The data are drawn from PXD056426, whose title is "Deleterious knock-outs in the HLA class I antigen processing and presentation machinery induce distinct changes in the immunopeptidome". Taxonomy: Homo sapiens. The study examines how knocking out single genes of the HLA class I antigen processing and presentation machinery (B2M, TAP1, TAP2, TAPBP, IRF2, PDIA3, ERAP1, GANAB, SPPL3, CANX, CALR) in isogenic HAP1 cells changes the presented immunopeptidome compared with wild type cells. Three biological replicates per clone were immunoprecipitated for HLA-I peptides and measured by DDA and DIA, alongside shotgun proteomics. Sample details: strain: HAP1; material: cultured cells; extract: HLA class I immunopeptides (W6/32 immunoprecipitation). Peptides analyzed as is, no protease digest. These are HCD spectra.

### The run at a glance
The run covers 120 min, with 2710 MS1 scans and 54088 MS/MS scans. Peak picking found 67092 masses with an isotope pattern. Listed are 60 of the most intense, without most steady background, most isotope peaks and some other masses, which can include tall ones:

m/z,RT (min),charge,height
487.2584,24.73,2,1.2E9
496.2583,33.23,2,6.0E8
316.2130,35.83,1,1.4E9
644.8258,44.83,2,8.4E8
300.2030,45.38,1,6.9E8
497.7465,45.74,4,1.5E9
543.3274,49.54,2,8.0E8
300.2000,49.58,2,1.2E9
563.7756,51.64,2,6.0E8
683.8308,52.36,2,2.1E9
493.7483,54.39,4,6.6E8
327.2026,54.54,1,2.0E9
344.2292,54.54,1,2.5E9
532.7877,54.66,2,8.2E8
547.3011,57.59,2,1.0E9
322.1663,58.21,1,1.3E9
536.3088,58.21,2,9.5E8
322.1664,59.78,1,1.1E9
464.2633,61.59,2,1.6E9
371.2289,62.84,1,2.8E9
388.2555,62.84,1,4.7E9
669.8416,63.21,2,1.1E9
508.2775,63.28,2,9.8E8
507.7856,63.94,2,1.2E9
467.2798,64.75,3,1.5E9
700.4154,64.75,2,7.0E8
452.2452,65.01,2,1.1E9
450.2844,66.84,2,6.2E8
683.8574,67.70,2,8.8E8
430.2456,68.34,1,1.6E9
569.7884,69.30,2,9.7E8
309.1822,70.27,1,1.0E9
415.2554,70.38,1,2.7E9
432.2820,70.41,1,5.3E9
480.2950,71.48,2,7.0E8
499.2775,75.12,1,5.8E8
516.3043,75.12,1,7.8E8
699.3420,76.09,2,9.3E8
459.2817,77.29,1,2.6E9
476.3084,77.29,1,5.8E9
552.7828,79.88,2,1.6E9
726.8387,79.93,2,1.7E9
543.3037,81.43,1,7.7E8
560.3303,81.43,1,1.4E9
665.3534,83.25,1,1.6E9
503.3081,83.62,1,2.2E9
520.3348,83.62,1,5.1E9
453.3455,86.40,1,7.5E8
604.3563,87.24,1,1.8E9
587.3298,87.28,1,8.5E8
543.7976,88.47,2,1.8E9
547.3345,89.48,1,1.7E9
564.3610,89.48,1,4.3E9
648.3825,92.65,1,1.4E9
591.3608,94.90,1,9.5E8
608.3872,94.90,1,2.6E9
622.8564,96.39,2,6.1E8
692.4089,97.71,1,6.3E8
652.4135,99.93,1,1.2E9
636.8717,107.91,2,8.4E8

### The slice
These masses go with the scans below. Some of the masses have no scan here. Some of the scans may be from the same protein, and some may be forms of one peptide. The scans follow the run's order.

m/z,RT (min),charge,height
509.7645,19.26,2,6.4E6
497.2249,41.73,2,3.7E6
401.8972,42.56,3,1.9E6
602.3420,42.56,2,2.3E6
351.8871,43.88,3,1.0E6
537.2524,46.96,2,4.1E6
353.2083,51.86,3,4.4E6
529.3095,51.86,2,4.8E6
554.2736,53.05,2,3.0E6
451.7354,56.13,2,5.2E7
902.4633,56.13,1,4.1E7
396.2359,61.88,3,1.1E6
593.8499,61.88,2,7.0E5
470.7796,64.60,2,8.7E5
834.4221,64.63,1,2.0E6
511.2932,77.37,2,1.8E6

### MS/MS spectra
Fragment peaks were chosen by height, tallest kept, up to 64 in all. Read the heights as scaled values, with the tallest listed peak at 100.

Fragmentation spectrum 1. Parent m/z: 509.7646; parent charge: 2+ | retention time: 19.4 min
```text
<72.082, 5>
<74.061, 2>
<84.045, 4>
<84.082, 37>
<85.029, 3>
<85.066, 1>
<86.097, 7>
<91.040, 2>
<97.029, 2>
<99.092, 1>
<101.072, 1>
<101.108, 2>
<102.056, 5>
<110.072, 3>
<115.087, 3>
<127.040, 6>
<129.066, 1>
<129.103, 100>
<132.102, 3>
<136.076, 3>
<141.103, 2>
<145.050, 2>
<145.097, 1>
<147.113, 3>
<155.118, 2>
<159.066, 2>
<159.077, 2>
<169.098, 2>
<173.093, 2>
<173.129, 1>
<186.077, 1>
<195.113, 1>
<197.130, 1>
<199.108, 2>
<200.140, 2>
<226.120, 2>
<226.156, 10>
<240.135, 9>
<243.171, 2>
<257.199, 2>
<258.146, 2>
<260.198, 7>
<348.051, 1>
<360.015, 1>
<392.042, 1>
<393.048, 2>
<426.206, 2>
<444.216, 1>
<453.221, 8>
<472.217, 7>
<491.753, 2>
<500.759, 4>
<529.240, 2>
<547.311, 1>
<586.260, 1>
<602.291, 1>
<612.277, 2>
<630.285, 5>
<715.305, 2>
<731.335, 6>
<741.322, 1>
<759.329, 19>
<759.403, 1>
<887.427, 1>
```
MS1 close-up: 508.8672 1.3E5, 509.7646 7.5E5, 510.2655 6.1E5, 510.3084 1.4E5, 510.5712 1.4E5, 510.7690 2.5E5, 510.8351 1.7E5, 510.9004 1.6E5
Putative peptide: READGTEKL (0.99)
Protein: Sacsin (SACS, Q9NZJ4)
Marked peaks:
```text
<72.082, 5> (none)
<74.061, 2> (T immonium)
<84.045, 4> (E-H2O immonium)
<84.082, 37> (K-NH3 immonium)
<85.029, 3> (none)
<85.066, 1> (none)
<86.097, 7> (L/I immonium)
<91.040, 2> (none)
<97.029, 2> (none)
<99.092, 1> (none)
<101.072, 1> (none)
<101.108, 2> (K immonium)
<102.056, 5> (E immonium)
<110.072, 3> (none)
<115.087, 3> (none)
<127.040, 6> (none)
<129.066, 1> (none)
<129.103, 100> (none)
<132.102, 3> (y1)
<136.076, 3> (none)
<141.103, 2> (none)
<145.050, 2> (none)
<145.097, 1> (none)
<147.113, 3> (none)
<155.118, 2> (none)
<159.066, 2> (none)
<159.077, 2> (none)
<169.098, 2> (none)
<173.093, 2> (none)
<173.129, 1> (none)
<186.077, 1> (none)
<195.113, 1> (none)
<197.130, 1> (none)
<199.108, 2> (none)
<200.140, 2> (none)
<226.120, 2> (none)
<226.156, 10> (none)
<240.135, 9> (none)
<243.171, 2> (y2-NH3)
<257.199, 2> (none)
<258.146, 2> (none)
<260.198, 7> (y2)
<348.051, 1> (none)
<360.015, 1> (none)
<392.042, 1> (none)
<393.048, 2> (none)
<426.206, 2> (none)
<444.216, 1> (b8(2+))
<453.221, 8> (none)
<472.217, 7> (b4)
<491.753, 2> (none)
<500.759, 4> (prec-H2O(2+))
<529.240, 2> (b5)
<547.311, 1> (y5)
<586.260, 1> (none)
<602.291, 1> (a6)
<612.277, 2> (b6-H2O)
<630.285, 5> (b6)
<715.305, 2> (none)
<731.335, 6> (a7)
<741.322, 1> (b7-H2O)
<759.329, 19> (b7)
<759.403, 1> (none)
<887.427, 1> (b8)
```

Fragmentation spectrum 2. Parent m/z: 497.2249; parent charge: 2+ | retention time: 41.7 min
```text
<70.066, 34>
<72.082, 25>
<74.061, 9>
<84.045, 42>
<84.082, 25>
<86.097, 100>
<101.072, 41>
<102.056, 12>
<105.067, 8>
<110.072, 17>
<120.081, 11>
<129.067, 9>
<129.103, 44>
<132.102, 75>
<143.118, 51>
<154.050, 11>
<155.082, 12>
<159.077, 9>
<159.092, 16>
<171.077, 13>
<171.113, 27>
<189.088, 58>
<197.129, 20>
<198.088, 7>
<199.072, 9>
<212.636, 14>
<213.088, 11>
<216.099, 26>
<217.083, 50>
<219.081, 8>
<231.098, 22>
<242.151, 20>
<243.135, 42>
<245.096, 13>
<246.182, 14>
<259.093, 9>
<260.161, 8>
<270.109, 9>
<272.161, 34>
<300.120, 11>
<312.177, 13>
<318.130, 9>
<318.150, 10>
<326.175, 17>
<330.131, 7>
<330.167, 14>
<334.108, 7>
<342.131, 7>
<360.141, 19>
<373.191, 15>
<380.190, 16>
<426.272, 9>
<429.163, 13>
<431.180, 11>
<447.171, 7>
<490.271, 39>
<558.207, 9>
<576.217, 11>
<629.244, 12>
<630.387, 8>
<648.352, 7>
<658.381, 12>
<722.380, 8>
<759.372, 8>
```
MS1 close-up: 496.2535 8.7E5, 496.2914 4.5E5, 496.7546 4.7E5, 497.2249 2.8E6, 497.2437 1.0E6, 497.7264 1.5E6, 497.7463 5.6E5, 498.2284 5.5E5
Putative peptide: SETEEASQL (0.99)
Protein: Ribosome-binding protein 1 (RRBP1, Q9P2E9)
Marked peaks:
```text
<70.066, 34> (none)
<72.082, 25> (none)
<74.061, 9> (T immonium)
<84.045, 42> (E-H2O immonium)
<84.082, 25> (none)
<86.097, 100> (L/I immonium)
<101.072, 41> (Q immonium)
<102.056, 12> (E immonium)
<105.067, 8> (none)
<110.072, 17> (none)
<120.081, 11> (none)
<129.067, 9> (none)
<129.103, 44> (none)
<132.102, 75> (y1)
<143.118, 51> (none)
<154.050, 11> (none)
<155.082, 12> (none)
<159.077, 9> (none)
<159.092, 16> (none)
<171.077, 13> (none)
<171.113, 27> (none)
<189.088, 58> (a2)
<197.129, 20> (none)
<198.088, 7> (none)
<199.072, 9> (b2-H2O)
<212.636, 14> (none)
<213.088, 11> (none)
<216.099, 26> (none)
<217.083, 50> (b2)
<219.081, 8> (none)
<231.098, 22> (none)
<242.151, 20> (y2-H2O)
<243.135, 42> (y2-NH3)
<245.096, 13> (none)
<246.182, 14> (none)
<259.093, 9> (none)
<260.161, 8> (y2)
<270.109, 9> (none)
<272.161, 34> (none)
<300.120, 11> (b3-H2O)
<312.177, 13> (none)
<318.130, 9> (b3)
<318.150, 10> (none)
<326.175, 17> (none)
<330.131, 7> (internal EEA)
<330.167, 14> (y3-NH3)
<334.108, 7> (none)
<342.131, 7> (internal ETE-H2O)
<360.141, 19> (internal ETE)
<373.191, 15> (none)
<380.190, 16> (none)
<426.272, 9> (none)
<429.163, 13> (b4-H2O)
<431.180, 11> (internal TEEA)
<447.171, 7> (b4)
<490.271, 39> (none)
<558.207, 9> (b5-H2O)
<576.217, 11> (b5)
<629.244, 12> (b6-H2O)
<630.387, 8> (none)
<648.352, 7> (none)
<658.381, 12> (none)
<722.380, 8> (none)
<759.372, 8> (none)
```

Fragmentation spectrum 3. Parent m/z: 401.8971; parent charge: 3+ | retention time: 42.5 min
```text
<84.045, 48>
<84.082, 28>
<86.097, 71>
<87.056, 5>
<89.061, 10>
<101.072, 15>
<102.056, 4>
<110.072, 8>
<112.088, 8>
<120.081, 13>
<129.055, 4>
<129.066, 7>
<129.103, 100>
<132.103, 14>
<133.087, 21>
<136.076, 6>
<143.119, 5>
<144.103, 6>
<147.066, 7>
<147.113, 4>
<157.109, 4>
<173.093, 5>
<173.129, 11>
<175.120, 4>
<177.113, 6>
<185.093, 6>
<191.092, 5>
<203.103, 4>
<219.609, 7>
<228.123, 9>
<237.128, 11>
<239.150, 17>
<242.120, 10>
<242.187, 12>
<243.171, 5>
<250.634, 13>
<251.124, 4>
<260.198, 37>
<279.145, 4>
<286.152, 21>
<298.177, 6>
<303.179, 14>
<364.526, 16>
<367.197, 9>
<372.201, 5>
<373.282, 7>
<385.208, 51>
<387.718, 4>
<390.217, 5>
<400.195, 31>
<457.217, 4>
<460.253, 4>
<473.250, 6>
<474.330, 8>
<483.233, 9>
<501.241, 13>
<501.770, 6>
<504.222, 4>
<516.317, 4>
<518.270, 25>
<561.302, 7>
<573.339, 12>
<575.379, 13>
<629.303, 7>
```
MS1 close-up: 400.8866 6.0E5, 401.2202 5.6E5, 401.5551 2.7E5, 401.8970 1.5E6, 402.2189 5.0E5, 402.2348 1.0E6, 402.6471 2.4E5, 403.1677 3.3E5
Putative peptide: RENTQTTIKL (0.99)
Protein: Heterogeneous nuclear ribonucleoprotein K (HNRNPK, P61978)
Marked peaks:
```text
<84.045, 48> (E-H2O immonium)
<84.082, 28> (K-NH3 immonium)
<86.097, 71> (L/I immonium)
<87.056, 5> (N immonium)
<89.061, 10> (none)
<101.072, 15> (Q immonium)
<102.056, 4> (E immonium)
<110.072, 8> (none)
<112.088, 8> (R-NH3 immonium)
<120.081, 13> (none)
<129.055, 4> (none)
<129.066, 7> (none)
<129.103, 100> (none)
<132.103, 14> (y1)
<133.087, 21> (none)
<136.076, 6> (none)
<143.119, 5> (none)
<144.103, 6> (none)
<147.066, 7> (none)
<147.113, 4> (none)
<157.109, 4> (none)
<173.093, 5> (none)
<173.129, 11> (none)
<175.120, 4> (none)
<177.113, 6> (none)
<185.093, 6> (none)
<191.092, 5> (none)
<203.103, 4> (none)
<219.609, 7> (none)
<228.123, 9> (none)
<237.128, 11> (none)
<239.150, 17> (none)
<242.120, 10> (b4-H2O(2+))
<242.187, 12> (y2-H2O)
<243.171, 5> (y2-NH3)
<250.634, 13> (none)
<251.124, 4> (b4(2+))
<260.198, 37> (y2)
<279.145, 4> (none)
<286.152, 21> (b2)
<298.177, 6> (none)
<303.179, 14> (none)
<364.526, 16> (none)
<367.197, 9> (none)
<372.201, 5> (a3)
<373.282, 7> (y3)
<385.208, 51> (none)
<387.718, 4> (none)
<390.217, 5> (none)
<400.195, 31> (b3)
<457.217, 4> (none)
<460.253, 4> (none)
<473.250, 6> (a4)
<474.330, 8> (y4)
<483.233, 9> (b4-H2O)
<501.241, 13> (b4)
<501.770, 6> (none)
<504.222, 4> (none)
<516.317, 4> (none)
<518.270, 25> (none)
<561.302, 7> (none)
<573.339, 12> (none)
<575.379, 13> (y5)
<629.303, 7> (b5)
```

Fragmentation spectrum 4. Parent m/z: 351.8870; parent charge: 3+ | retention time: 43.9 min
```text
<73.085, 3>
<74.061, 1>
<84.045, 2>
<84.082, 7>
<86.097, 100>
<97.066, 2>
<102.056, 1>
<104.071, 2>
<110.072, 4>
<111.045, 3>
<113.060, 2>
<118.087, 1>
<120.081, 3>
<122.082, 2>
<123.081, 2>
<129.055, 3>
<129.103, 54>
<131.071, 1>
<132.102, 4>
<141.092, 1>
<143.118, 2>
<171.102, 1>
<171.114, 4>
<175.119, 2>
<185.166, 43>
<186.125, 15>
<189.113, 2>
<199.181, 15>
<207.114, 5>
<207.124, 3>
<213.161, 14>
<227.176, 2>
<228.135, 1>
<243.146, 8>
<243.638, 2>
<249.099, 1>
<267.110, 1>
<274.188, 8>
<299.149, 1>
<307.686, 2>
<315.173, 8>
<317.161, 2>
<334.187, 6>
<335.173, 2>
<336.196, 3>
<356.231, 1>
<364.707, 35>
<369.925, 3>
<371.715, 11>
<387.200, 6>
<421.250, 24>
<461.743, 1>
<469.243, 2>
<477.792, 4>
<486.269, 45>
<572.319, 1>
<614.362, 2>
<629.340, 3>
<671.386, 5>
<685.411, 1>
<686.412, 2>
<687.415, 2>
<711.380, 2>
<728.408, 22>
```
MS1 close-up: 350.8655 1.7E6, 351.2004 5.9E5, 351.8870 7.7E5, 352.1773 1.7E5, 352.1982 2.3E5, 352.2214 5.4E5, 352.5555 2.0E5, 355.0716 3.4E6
Putative peptide: VLIGGKPDRV (0.99)
Protein: Heterogeneous nuclear ribonucleoprotein K (HNRNPK, P61978)
Marked peaks:
```text
<73.085, 3> (none)
<74.061, 1> (none)
<84.045, 2> (none)
<84.082, 7> (K-NH3 immonium)
<86.097, 100> (L/I immonium)
<97.066, 2> (none)
<102.056, 1> (none)
<104.071, 2> (none)
<110.072, 4> (none)
<111.045, 3> (none)
<113.060, 2> (none)
<118.087, 1> (y1)
<120.081, 3> (none)
<122.082, 2> (none)
<123.081, 2> (none)
<129.055, 3> (none)
<129.103, 54> (none)
<131.071, 1> (none)
<132.102, 4> (none)
<141.092, 1> (none)
<143.118, 2> (internal IG-CO)
<171.102, 1> (none)
<171.114, 4> (internal IG)
<175.119, 2> (none)
<185.166, 43> (a2)
<186.125, 15> (internal GK)
<189.113, 2> (none)
<199.181, 15> (internal LI-CO)
<207.114, 5> (none)
<207.124, 3> (none)
<213.161, 14> (b2)
<227.176, 2> (internal LI)
<228.135, 1> (internal IGG)
<243.146, 8> (internal GGK)
<243.638, 2> (y4(2+))
<249.099, 1> (none)
<267.110, 1> (none)
<274.188, 8> (y2)
<299.149, 1> (none)
<307.686, 2> (y5(2+))
<315.173, 8> (none)
<317.161, 2> (none)
<334.187, 6> (none)
<335.173, 2> (none)
<336.196, 3> (y6(2+))
<356.231, 1> (internal IGGK)
<364.707, 35> (y7(2+))
<369.925, 3> (none)
<371.715, 11> (none)
<387.200, 6> (none)
<421.250, 24> (y8(2+))
<461.743, 1> (none)
<469.243, 2> (y4-NH3)
<477.792, 4> (y9(2+))
<486.269, 45> (y4)
<572.319, 1> (none)
<614.362, 2> (y5)
<629.340, 3> (none)
<671.386, 5> (y6)
<685.411, 1> (none)
<686.412, 2> (none)
<687.415, 2> (none)
<711.380, 2> (y7-NH3)
<728.408, 22> (y7)
```

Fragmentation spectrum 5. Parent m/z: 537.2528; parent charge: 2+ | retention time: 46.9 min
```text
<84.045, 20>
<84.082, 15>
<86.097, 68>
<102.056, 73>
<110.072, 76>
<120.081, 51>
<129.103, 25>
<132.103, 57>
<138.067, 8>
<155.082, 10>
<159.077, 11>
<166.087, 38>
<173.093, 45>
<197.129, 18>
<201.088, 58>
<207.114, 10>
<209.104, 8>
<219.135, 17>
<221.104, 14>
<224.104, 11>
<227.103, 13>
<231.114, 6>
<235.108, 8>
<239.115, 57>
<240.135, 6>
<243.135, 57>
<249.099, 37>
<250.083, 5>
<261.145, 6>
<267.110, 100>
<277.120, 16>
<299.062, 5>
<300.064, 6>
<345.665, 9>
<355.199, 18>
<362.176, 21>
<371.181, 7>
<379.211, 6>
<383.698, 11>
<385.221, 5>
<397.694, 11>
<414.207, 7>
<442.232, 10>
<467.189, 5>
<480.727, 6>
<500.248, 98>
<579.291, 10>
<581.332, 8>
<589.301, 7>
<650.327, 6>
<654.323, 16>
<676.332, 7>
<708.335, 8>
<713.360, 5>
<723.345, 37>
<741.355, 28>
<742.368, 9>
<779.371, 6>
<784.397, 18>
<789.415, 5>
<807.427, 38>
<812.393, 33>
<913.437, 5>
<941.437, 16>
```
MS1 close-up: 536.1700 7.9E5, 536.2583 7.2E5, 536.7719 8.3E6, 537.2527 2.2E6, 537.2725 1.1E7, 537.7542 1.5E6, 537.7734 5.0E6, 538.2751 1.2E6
Putative peptide: AEIQHAEEF (0.99)
Protein: H/ACA ribonucleoprotein complex subunit DKC1 (DKC1, O60832)
Marked peaks:
```text
<84.045, 20> (E-H2O immonium)
<84.082, 15> (none)
<86.097, 68> (L/I immonium)
<102.056, 73> (E immonium)
<110.072, 76> (H immonium)
<120.081, 51> (F immonium)
<129.103, 25> (none)
<132.103, 57> (none)
<138.067, 8> (none)
<155.082, 10> (none)
<159.077, 11> (none)
<166.087, 38> (y1)
<173.093, 45> (a2)
<197.129, 18> (none)
<201.088, 58> (b2)
<207.114, 10> (none)
<209.104, 8> (none)
<219.135, 17> (none)
<221.104, 14> (none)
<224.104, 11> (none)
<227.103, 13> (none)
<231.114, 6> (none)
<235.108, 8> (none)
<239.115, 57> (none)
<240.135, 6> (none)
<243.135, 57> (none)
<249.099, 37> (none)
<250.083, 5> (none)
<261.145, 6> (none)
<267.110, 100> (none)
<277.120, 16> (y2-H2O)
<299.062, 5> (none)
<300.064, 6> (none)
<345.665, 9> (none)
<355.199, 18> (none)
<362.176, 21> (none)
<371.181, 7> (none)
<379.211, 6> (internal IQH)
<383.698, 11> (none)
<385.221, 5> (none)
<397.694, 11> (none)
<414.207, 7> (none)
<442.232, 10> (b4)
<467.189, 5> (internal HAEE)
<480.727, 6> (none)
<500.248, 98> (none)
<579.291, 10> (b5)
<581.332, 8> (none)
<589.301, 7> (none)
<650.327, 6> (b6)
<654.323, 16> (none)
<676.332, 7> (none)
<708.335, 8> (none)
<713.360, 5> (none)
<723.345, 37> (none)
<741.355, 28> (none)
<742.368, 9> (none)
<779.371, 6> (b7)
<784.397, 18> (none)
<789.415, 5> (none)
<807.427, 38> (none)
<812.393, 33> (none)
<913.437, 5> (none)
<941.437, 16> (none)
```

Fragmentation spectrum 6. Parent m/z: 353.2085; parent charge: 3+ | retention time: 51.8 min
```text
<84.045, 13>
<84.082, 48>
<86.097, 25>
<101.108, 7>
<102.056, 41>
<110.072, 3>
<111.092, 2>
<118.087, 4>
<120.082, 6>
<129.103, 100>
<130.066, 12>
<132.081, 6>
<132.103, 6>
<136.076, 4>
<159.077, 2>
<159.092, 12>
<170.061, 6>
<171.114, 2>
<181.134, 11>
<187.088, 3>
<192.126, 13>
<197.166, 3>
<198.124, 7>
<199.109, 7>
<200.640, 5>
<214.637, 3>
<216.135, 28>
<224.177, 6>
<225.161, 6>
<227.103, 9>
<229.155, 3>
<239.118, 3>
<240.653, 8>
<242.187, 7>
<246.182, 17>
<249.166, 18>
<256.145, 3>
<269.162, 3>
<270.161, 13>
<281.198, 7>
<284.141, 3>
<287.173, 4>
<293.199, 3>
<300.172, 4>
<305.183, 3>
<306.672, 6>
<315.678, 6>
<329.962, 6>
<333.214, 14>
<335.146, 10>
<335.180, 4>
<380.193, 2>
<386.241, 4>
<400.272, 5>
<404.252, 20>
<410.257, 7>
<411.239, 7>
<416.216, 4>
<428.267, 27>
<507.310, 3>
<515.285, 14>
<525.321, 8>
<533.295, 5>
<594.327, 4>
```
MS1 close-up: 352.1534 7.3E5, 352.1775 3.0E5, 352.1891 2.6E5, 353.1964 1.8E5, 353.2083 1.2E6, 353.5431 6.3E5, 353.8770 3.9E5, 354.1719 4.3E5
Putative peptide: KLWPEASKV (0.99)
Protein: Sacsin (SACS, Q9NZJ4)
Marked peaks:
```text
<84.045, 13> (E-H2O immonium)
<84.082, 48> (K-NH3 immonium)
<86.097, 25> (L/I immonium)
<101.108, 7> (a1)
<102.056, 41> (E immonium)
<110.072, 3> (none)
<111.092, 2> (none)
<118.087, 4> (y1)
<120.082, 6> (none)
<129.103, 100> (none)
<130.066, 12> (none)
<132.081, 6> (none)
<132.103, 6> (none)
<136.076, 4> (none)
<159.077, 2> (none)
<159.092, 12> (W immonium)
<170.061, 6> (none)
<171.114, 2> (none)
<181.134, 11> (none)
<187.088, 3> (none)
<192.126, 13> (none)
<197.166, 3> (none)
<198.124, 7> (none)
<199.109, 7> (none)
<200.640, 5> (none)
<214.637, 3> (b3(2+))
<216.135, 28> (none)
<224.177, 6> (b2-H2O)
<225.161, 6> (b2-NH3)
<227.103, 9> (none)
<229.155, 3> (y2-NH3)
<239.118, 3> (none)
<240.653, 8> (none)
<242.187, 7> (b2)
<246.182, 17> (y2)
<249.166, 18> (none)
<256.145, 3> (none)
<269.162, 3> (internal ASK-H2O)
<270.161, 13> (none)
<281.198, 7> (none)
<284.141, 3> (none)
<287.173, 4> (internal ASK)
<293.199, 3> (none)
<300.172, 4> (none)
<305.183, 3> (none)
<306.672, 6> (y6-H2O(2+))
<315.678, 6> (y6(2+))
<329.962, 6> (none)
<333.214, 14> (y3)
<335.146, 10> (none)
<335.180, 4> (none)
<380.193, 2> (none)
<386.241, 4> (y4-H2O)
<400.272, 5> (a3)
<404.252, 20> (y4)
<410.257, 7> (b3-H2O)
<411.239, 7> (b3-NH3)
<416.216, 4> (internal EASK)
<428.267, 27> (b3)
<507.310, 3> (b4-H2O)
<515.285, 14> (y5-H2O)
<525.321, 8> (b4)
<533.295, 5> (y5)
<594.327, 4> (none)
```

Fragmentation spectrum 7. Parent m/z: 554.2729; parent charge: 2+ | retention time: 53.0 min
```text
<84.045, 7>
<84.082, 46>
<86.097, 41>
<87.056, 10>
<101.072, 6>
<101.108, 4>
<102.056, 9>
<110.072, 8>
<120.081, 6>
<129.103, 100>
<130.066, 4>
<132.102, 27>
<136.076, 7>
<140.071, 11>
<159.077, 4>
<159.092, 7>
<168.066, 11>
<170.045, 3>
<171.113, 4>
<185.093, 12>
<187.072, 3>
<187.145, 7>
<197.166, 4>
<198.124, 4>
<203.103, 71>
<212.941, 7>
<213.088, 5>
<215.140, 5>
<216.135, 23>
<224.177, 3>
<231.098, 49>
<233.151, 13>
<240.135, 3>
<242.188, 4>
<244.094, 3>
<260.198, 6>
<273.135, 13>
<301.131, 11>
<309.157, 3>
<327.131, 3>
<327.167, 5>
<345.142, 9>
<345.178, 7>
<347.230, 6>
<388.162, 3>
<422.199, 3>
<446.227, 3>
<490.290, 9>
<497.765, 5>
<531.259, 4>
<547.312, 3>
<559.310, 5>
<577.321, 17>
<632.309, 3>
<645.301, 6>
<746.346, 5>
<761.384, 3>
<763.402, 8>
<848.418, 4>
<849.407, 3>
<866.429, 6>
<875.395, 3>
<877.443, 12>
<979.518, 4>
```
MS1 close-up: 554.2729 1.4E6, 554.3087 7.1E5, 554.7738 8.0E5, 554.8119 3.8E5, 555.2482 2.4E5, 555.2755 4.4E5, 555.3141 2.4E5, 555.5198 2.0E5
Putative peptide: TENWSKETL (0.99)
Protein: Sacsin (SACS, Q9NZJ4)
Marked peaks:
```text
<84.045, 7> (E-H2O immonium)
<84.082, 46> (K-NH3 immonium)
<86.097, 41> (L/I immonium)
<87.056, 10> (N immonium)
<101.072, 6> (none)
<101.108, 4> (K immonium)
<102.056, 9> (E immonium)
<110.072, 8> (none)
<120.081, 6> (none)
<129.103, 100> (none)
<130.066, 4> (none)
<132.102, 27> (y1)
<136.076, 7> (none)
<140.071, 11> (none)
<159.077, 4> (none)
<159.092, 7> (W immonium)
<168.066, 11> (none)
<170.045, 3> (none)
<171.113, 4> (none)
<185.093, 12> (none)
<187.072, 3> (none)
<187.145, 7> (none)
<197.166, 4> (none)
<198.124, 4> (internal SK-H2O)
<203.103, 71> (a2)
<212.941, 7> (none)
<213.088, 5> (b2-H2O)
<215.140, 5> (y2-H2O)
<216.135, 23> (internal SK)
<224.177, 3> (none)
<231.098, 49> (b2)
<233.151, 13> (y2)
<240.135, 3> (none)
<242.188, 4> (none)
<244.094, 3> (internal EN)
<260.198, 6> (none)
<273.135, 13> (internal NW-CO)
<301.131, 11> (internal NW)
<309.157, 3> (none)
<327.131, 3> (b3-H2O)
<327.167, 5> (internal SKE-H2O)
<345.142, 9> (b3)
<345.178, 7> (internal SKE)
<347.230, 6> (none)
<388.162, 3> (internal NWS)
<422.199, 3> (none)
<446.227, 3> (internal SKET)
<490.290, 9> (y4)
<497.765, 5> (none)
<531.259, 4> (internal WSKE)
<547.312, 3> (none)
<559.310, 5> (y5-H2O)
<577.321, 17> (y5)
<632.309, 3> (none)
<645.301, 6> (none)
<746.346, 5> (b6)
<761.384, 3> (none)
<763.402, 8> (y6)
<848.418, 4> (none)
<849.407, 3> (none)
<866.429, 6> (none)
<875.395, 3> (b7)
<877.443, 12> (y7)
<979.518, 4> (none)
```

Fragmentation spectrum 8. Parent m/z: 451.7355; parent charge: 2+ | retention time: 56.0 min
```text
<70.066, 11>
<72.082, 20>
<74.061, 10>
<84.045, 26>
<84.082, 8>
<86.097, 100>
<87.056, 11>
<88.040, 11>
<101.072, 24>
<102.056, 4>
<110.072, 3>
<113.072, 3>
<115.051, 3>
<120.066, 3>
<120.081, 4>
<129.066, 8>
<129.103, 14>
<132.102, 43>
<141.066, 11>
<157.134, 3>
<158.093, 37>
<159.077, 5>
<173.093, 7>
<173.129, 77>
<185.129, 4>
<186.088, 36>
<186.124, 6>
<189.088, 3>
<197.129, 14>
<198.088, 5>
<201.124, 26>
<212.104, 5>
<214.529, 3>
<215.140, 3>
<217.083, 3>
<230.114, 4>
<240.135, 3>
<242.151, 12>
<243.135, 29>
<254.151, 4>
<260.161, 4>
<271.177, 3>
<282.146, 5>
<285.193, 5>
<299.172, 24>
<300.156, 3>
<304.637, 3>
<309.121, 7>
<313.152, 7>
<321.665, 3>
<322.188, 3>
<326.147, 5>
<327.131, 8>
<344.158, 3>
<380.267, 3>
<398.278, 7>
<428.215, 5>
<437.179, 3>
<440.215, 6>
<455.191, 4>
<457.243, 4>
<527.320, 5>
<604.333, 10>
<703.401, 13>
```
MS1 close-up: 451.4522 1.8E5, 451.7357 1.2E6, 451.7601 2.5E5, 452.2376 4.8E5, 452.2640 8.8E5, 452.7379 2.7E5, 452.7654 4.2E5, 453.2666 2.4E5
Putative peptide: NAIEGGTQL (0.99)
Protein: H/ACA ribonucleoprotein complex subunit DKC1 (DKC1, O60832)
Marked peaks:
```text
<70.066, 11> (none)
<72.082, 20> (none)
<74.061, 10> (T immonium)
<84.045, 26> (E-H2O immonium)
<84.082, 8> (none)
<86.097, 100> (L/I immonium)
<87.056, 11> (a1)
<88.040, 11> (none)
<101.072, 24> (Q immonium)
<102.056, 4> (E immonium)
<110.072, 3> (none)
<113.072, 3> (none)
<115.051, 3> (internal GG)
<120.066, 3> (none)
<120.081, 4> (none)
<129.066, 8> (none)
<129.103, 14> (none)
<132.102, 43> (y1)
<141.066, 11> (internal GT-H2O)
<157.134, 3> (internal AI-CO)
<158.093, 37> (a2)
<159.077, 5> (internal GT)
<173.093, 7> (none)
<173.129, 77> (none)
<185.129, 4> (internal AI)
<186.088, 36> (b2)
<186.124, 6> (none)
<189.088, 3> (none)
<197.129, 14> (none)
<198.088, 5> (none)
<201.124, 26> (none)
<212.104, 5> (internal TQ-H2O)
<214.529, 3> (none)
<215.140, 3> (none)
<217.083, 3> (none)
<230.114, 4> (internal TQ)
<240.135, 3> (none)
<242.151, 12> (y2-H2O)
<243.135, 29> (y2-NH3)
<254.151, 4> (none)
<260.161, 4> (y2)
<271.177, 3> (a3)
<282.146, 5> (b3-NH3)
<285.193, 5> (none)
<299.172, 24> (b3)
<300.156, 3> (internal IEG)
<304.637, 3> (none)
<309.121, 7> (none)
<313.152, 7> (none)
<321.665, 3> (none)
<322.188, 3> (none)
<326.147, 5> (none)
<327.131, 8> (none)
<344.158, 3> (internal GGTQ)
<380.267, 3> (none)
<398.278, 7> (none)
<428.215, 5> (b4)
<437.179, 3> (none)
<440.215, 6> (none)
<455.191, 4> (none)
<457.243, 4> (y5-H2O)
<527.320, 5> (none)
<604.333, 10> (none)
<703.401, 13> (none)
```

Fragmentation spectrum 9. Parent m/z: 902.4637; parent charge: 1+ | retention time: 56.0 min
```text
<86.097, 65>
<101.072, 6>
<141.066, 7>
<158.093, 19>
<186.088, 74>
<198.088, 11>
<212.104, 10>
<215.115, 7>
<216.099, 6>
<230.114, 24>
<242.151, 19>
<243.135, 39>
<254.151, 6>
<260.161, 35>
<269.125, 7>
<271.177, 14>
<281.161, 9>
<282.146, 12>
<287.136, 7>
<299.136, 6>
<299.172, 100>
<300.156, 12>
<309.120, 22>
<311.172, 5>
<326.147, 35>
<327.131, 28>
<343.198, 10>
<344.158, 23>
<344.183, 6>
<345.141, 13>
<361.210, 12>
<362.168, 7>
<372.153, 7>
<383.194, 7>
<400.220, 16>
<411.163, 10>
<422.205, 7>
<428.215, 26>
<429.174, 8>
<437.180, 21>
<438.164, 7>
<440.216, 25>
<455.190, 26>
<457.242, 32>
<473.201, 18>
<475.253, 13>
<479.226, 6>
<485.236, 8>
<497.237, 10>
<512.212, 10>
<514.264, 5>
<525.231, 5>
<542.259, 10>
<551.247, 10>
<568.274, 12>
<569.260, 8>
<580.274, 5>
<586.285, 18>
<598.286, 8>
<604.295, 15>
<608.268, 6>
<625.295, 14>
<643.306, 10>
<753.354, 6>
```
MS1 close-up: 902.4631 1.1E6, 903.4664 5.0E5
The same neutral mass as scan 8, in a different charge state and at about the same time. The peaks in common include scan 8's b2, b3, b4 and y2.
Putative peptide: NAIEGGTQL (0.99)
Protein: H/ACA ribonucleoprotein complex subunit DKC1 (DKC1, O60832)
Marked peaks:
```text
<86.097, 65> (L/I immonium)
<101.072, 6> (Q immonium)
<141.066, 7> (none)
<158.093, 19> (a2)
<186.088, 74> (b2)
<198.088, 11> (internal GGT-H2O)
<212.104, 10> (internal TQ-H2O)
<215.115, 7> (none)
<216.099, 6> (internal GGT)
<230.114, 24> (internal TQ)
<242.151, 19> (y2-H2O)
<243.135, 39> (internal IE)
<254.151, 6> (none)
<260.161, 35> (y2)
<269.125, 7> (internal GTQ-H2O)
<271.177, 14> (a3)
<281.161, 9> (none)
<282.146, 12> (internal IEG-H2O)
<287.136, 7> (internal GTQ)
<299.136, 6> (none)
<299.172, 100> (b3)
<300.156, 12> (internal IEG)
<309.120, 22> (none)
<311.172, 5> (none)
<326.147, 35> (none)
<327.131, 28> (none)
<343.198, 10> (y3-H2O)
<344.158, 23> (internal GGTQ)
<344.183, 6> (none)
<345.141, 13> (internal EGGT)
<361.210, 12> (y3)
<362.168, 7> (none)
<372.153, 7> (none)
<383.194, 7> (none)
<400.220, 16> (y4-H2O)
<411.163, 10> (none)
<422.205, 7> (none)
<428.215, 26> (b4)
<429.174, 8> (none)
<437.180, 21> (none)
<438.164, 7> (none)
<440.216, 25> (none)
<455.190, 26> (none)
<457.242, 32> (y5-H2O)
<473.201, 18> (none)
<475.253, 13> (y5)
<479.226, 6> (none)
<485.236, 8> (b5)
<497.237, 10> (none)
<512.212, 10> (none)
<514.264, 5> (a6)
<525.231, 5> (b6-NH3)
<542.259, 10> (b6)
<551.247, 10> (none)
<568.274, 12> (none)
<569.260, 8> (none)
<580.274, 5> (none)
<586.285, 18> (y6-H2O)
<598.286, 8> (none)
<604.295, 15> (y6)
<608.268, 6> (none)
<625.295, 14> (b7-H2O)
<643.306, 10> (b7)
<753.354, 6> (b8-H2O)
```

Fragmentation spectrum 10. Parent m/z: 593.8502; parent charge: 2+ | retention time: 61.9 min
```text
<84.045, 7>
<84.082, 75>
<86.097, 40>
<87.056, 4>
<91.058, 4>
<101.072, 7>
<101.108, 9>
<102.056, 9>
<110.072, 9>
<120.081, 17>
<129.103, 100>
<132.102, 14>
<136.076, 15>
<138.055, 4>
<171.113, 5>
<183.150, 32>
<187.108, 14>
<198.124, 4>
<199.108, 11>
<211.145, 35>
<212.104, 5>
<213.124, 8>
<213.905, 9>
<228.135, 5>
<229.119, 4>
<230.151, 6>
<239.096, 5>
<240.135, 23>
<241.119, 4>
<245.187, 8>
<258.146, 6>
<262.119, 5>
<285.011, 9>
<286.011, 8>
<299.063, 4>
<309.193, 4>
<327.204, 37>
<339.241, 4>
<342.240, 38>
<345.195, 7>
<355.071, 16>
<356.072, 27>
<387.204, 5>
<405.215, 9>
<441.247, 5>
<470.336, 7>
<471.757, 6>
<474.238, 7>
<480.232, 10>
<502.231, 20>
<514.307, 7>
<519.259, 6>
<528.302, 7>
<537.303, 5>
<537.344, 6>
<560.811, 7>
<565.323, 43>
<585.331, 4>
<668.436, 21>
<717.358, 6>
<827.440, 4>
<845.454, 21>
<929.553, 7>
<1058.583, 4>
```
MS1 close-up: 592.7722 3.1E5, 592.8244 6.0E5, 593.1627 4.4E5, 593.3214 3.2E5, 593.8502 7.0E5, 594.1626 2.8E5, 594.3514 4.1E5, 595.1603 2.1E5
Putative peptide: KEFNPTKPLL (0.99)
Protein: Ataxin-2-like protein (ATXN2L, Q8WWM7)
Marked peaks:
```text
<84.045, 7> (E-H2O immonium)
<84.082, 75> (K-NH3 immonium)
<86.097, 40> (L/I immonium)
<87.056, 4> (N immonium)
<91.058, 4> (none)
<101.072, 7> (none)
<101.108, 9> (a1)
<102.056, 9> (E immonium)
<110.072, 9> (none)
<120.081, 17> (F immonium)
<129.103, 100> (none)
<132.102, 14> (y1)
<136.076, 15> (none)
<138.055, 4> (none)
<171.113, 5> (none)
<183.150, 32> (none)
<187.108, 14> (none)
<198.124, 4> (none)
<199.108, 11> (none)
<211.145, 35> (none)
<212.104, 5> (none)
<213.124, 8> (none)
<213.905, 9> (none)
<228.135, 5> (none)
<229.119, 4> (none)
<230.151, 6> (a2)
<239.096, 5> (none)
<240.135, 23> (b2-H2O)
<241.119, 4> (b2-NH3)
<245.187, 8> (y2)
<258.146, 6> (b2)
<262.119, 5> (none)
<285.011, 9> (none)
<286.011, 8> (none)
<299.063, 4> (none)
<309.193, 4> (internal PTK-H2O)
<327.204, 37> (internal PTK)
<339.241, 4> (internal KPL)
<342.240, 38> (y3)
<345.195, 7> (none)
<355.071, 16> (none)
<356.072, 27> (none)
<387.204, 5> (b3-H2O)
<405.215, 9> (b3)
<441.247, 5> (internal NPTK)
<470.336, 7> (y4)
<471.757, 6> (b8(2+))
<474.238, 7> (none)
<480.232, 10> (none)
<502.231, 20> (b4-NH3)
<514.307, 7> (none)
<519.259, 6> (b4)
<528.302, 7> (b9(2+))
<537.303, 5> (none)
<537.344, 6> (internal PTKPL)
<560.811, 7> (none)
<565.323, 43> (none)
<585.331, 4> (prec-NH3(2+))
<668.436, 21> (y6)
<717.358, 6> (b6)
<827.440, 4> (b7-H2O)
<845.454, 21> (b7)
<929.553, 7> (y8)
<1058.583, 4> (y9)
```

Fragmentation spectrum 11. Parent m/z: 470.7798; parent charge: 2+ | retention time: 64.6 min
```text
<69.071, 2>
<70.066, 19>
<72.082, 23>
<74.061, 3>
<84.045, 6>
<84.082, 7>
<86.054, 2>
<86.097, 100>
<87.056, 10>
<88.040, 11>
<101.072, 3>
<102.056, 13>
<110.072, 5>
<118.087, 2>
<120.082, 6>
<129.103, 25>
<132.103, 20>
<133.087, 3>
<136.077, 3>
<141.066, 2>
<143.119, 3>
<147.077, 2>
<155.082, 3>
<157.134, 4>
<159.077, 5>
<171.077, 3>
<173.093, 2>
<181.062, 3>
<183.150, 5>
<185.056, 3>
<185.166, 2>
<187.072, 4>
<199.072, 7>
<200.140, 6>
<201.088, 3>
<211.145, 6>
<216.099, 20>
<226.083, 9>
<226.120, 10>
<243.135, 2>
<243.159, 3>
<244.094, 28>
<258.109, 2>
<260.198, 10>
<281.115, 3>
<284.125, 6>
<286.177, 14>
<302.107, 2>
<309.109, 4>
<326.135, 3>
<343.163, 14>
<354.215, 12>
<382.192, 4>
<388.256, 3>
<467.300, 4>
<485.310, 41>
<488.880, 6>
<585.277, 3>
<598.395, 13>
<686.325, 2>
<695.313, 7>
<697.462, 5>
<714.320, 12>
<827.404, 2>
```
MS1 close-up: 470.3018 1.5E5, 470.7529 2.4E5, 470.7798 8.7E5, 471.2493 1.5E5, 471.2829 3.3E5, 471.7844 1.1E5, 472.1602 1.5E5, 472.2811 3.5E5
Putative peptide: NEVLPGAKL (0.99)
Protein: Autophagy-related protein 2 homolog B (ATG2B, Q96BY7)
Marked peaks:
```text
<69.071, 2> (none)
<70.066, 19> (P immonium)
<72.082, 23> (V immonium)
<74.061, 3> (none)
<84.045, 6> (E-H2O immonium)
<84.082, 7> (K-NH3 immonium)
<86.054, 2> (none)
<86.097, 100> (L/I immonium)
<87.056, 10> (a1)
<88.040, 11> (none)
<101.072, 3> (none)
<102.056, 13> (E immonium)
<110.072, 5> (none)
<118.087, 2> (none)
<120.082, 6> (none)
<129.103, 25> (none)
<132.103, 20> (y1)
<133.087, 3> (none)
<136.077, 3> (none)
<141.066, 2> (none)
<143.119, 3> (none)
<147.077, 2> (none)
<155.082, 3> (internal PG)
<157.134, 4> (none)
<159.077, 5> (none)
<171.077, 3> (none)
<173.093, 2> (none)
<181.062, 3> (none)
<183.150, 5> (internal LP-CO)
<185.056, 3> (none)
<185.166, 2> (none)
<187.072, 4> (none)
<199.072, 7> (none)
<200.140, 6> (internal AK)
<201.088, 3> (none)
<211.145, 6> (internal LP)
<216.099, 20> (a2)
<226.083, 9> (b2-H2O)
<226.120, 10> (internal PGA)
<243.135, 2> (none)
<243.159, 3> (y5(2+))
<244.094, 28> (b2)
<258.109, 2> (none)
<260.198, 10> (y2)
<281.115, 3> (none)
<284.125, 6> (none)
<286.177, 14> (none)
<302.107, 2> (none)
<309.109, 4> (none)
<326.135, 3> (b3-NH3)
<343.163, 14> (b3)
<354.215, 12> (internal PGAK)
<382.192, 4> (none)
<388.256, 3> (y4)
<467.300, 4> (none)
<485.310, 41> (y5)
<488.880, 6> (none)
<585.277, 3> (none)
<598.395, 13> (y6)
<686.325, 2> (none)
<695.313, 7> (none)
<697.462, 5> (y7)
<714.320, 12> (none)
<827.404, 2> (none)
```

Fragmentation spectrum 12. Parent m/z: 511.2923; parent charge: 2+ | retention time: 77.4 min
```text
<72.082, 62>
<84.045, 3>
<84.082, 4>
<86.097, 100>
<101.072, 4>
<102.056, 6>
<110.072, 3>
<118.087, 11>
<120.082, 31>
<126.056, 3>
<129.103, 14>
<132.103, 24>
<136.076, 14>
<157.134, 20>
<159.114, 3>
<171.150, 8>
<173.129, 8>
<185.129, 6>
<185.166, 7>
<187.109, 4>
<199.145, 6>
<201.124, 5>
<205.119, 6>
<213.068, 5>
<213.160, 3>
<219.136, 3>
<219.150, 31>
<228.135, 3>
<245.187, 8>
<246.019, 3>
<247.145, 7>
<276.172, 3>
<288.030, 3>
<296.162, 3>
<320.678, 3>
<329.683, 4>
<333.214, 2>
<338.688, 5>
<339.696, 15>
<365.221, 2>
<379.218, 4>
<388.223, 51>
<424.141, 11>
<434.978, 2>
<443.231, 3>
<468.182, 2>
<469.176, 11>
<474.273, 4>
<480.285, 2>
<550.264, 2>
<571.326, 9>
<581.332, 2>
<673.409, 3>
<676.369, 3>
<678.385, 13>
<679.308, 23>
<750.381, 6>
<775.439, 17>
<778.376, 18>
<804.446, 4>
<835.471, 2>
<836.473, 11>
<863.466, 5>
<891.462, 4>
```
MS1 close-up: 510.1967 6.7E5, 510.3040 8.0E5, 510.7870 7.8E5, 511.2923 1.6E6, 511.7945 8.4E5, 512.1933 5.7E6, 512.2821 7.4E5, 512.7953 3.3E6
Putative peptide: FVPPTFKSV (0.99)
Protein: Sacsin (SACS, Q9NZJ4)
Marked peaks:
```text
<72.082, 62> (V immonium)
<84.045, 3> (none)
<84.082, 4> (K-NH3 immonium)
<86.097, 100> (none)
<101.072, 4> (none)
<102.056, 6> (none)
<110.072, 3> (none)
<118.087, 11> (y1)
<120.082, 31> (F immonium)
<126.056, 3> (none)
<129.103, 14> (none)
<132.103, 24> (none)
<136.076, 14> (none)
<157.134, 20> (none)
<159.114, 3> (none)
<171.150, 8> (none)
<173.129, 8> (none)
<185.129, 6> (none)
<185.166, 7> (none)
<187.109, 4> (y2-H2O)
<199.145, 6> (none)
<201.124, 5> (none)
<205.119, 6> (y2)
<213.068, 5> (none)
<213.160, 3> (none)
<219.136, 3> (none)
<219.150, 31> (a2)
<228.135, 3> (none)
<245.187, 8> (none)
<246.019, 3> (none)
<247.145, 7> (b2)
<276.172, 3> (none)
<288.030, 3> (none)
<296.162, 3> (internal PPT)
<320.678, 3> (none)
<329.683, 4> (none)
<333.214, 2> (y3)
<338.688, 5> (none)
<339.696, 15> (y6(2+))
<365.221, 2> (none)
<379.218, 4> (y7-H2O(2+))
<388.223, 51> (y7(2+))
<424.141, 11> (none)
<434.978, 2> (none)
<443.231, 3> (internal PPTF)
<468.182, 2> (none)
<469.176, 11> (none)
<474.273, 4> (internal PTFK)
<480.285, 2> (y4)
<550.264, 2> (none)
<571.326, 9> (internal PPTFK)
<581.332, 2> (y5)
<673.409, 3> (none)
<676.369, 3> (none)
<678.385, 13> (y6)
<679.308, 23> (none)
<750.381, 6> (none)
<775.439, 17> (y7)
<778.376, 18> (none)
<804.446, 4> (none)
<835.471, 2> (none)
<836.473, 11> (none)
<863.466, 5> (none)
<891.462, 4> (none)
```

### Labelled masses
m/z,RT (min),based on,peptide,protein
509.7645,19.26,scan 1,READGTEKL,SACS
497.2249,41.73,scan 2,SETEEASQL,RRBP1
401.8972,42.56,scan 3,RENTQTTIKL,HNRNPK
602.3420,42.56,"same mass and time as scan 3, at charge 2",RENTQTTIKL,HNRNPK
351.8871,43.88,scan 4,VLIGGKPDRV,HNRNPK
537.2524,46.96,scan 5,AEIQHAEEF,DKC1
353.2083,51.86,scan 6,KLWPEASKV,SACS
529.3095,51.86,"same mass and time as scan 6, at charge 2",KLWPEASKV,SACS
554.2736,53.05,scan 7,TENWSKETL,SACS
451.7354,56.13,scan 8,NAIEGGTQL,DKC1
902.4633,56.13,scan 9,NAIEGGTQL,DKC1
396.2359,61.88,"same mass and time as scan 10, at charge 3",KEFNPTKPLL,ATXN2L
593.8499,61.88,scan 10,KEFNPTKPLL,ATXN2L
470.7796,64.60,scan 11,NEVLPGAKL,ATG2B
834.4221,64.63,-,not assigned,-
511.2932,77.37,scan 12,FVPPTFKSV,SACS

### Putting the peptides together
- Scans 1, 6, 7 and 12: 4 peptides of Sacsin (SACS, Q9NZJ4). These scans cover residues 321-329, 533-541, 3613-3621 and 4433-4441 of its 4579 residues.
- Scans 3 and 4: 2 peptides of Heterogeneous nuclear ribonucleoprotein K (HNRNPK, P61978). These scans cover residues 171-180 and 193-202 of its 463 residues.
- Scans 5, 8 and 9: 2 peptides of H/ACA ribonucleoprotein complex subunit DKC1 (DKC1, O60832). These scans cover residues 28-36 and 161-169 of its 514 residues.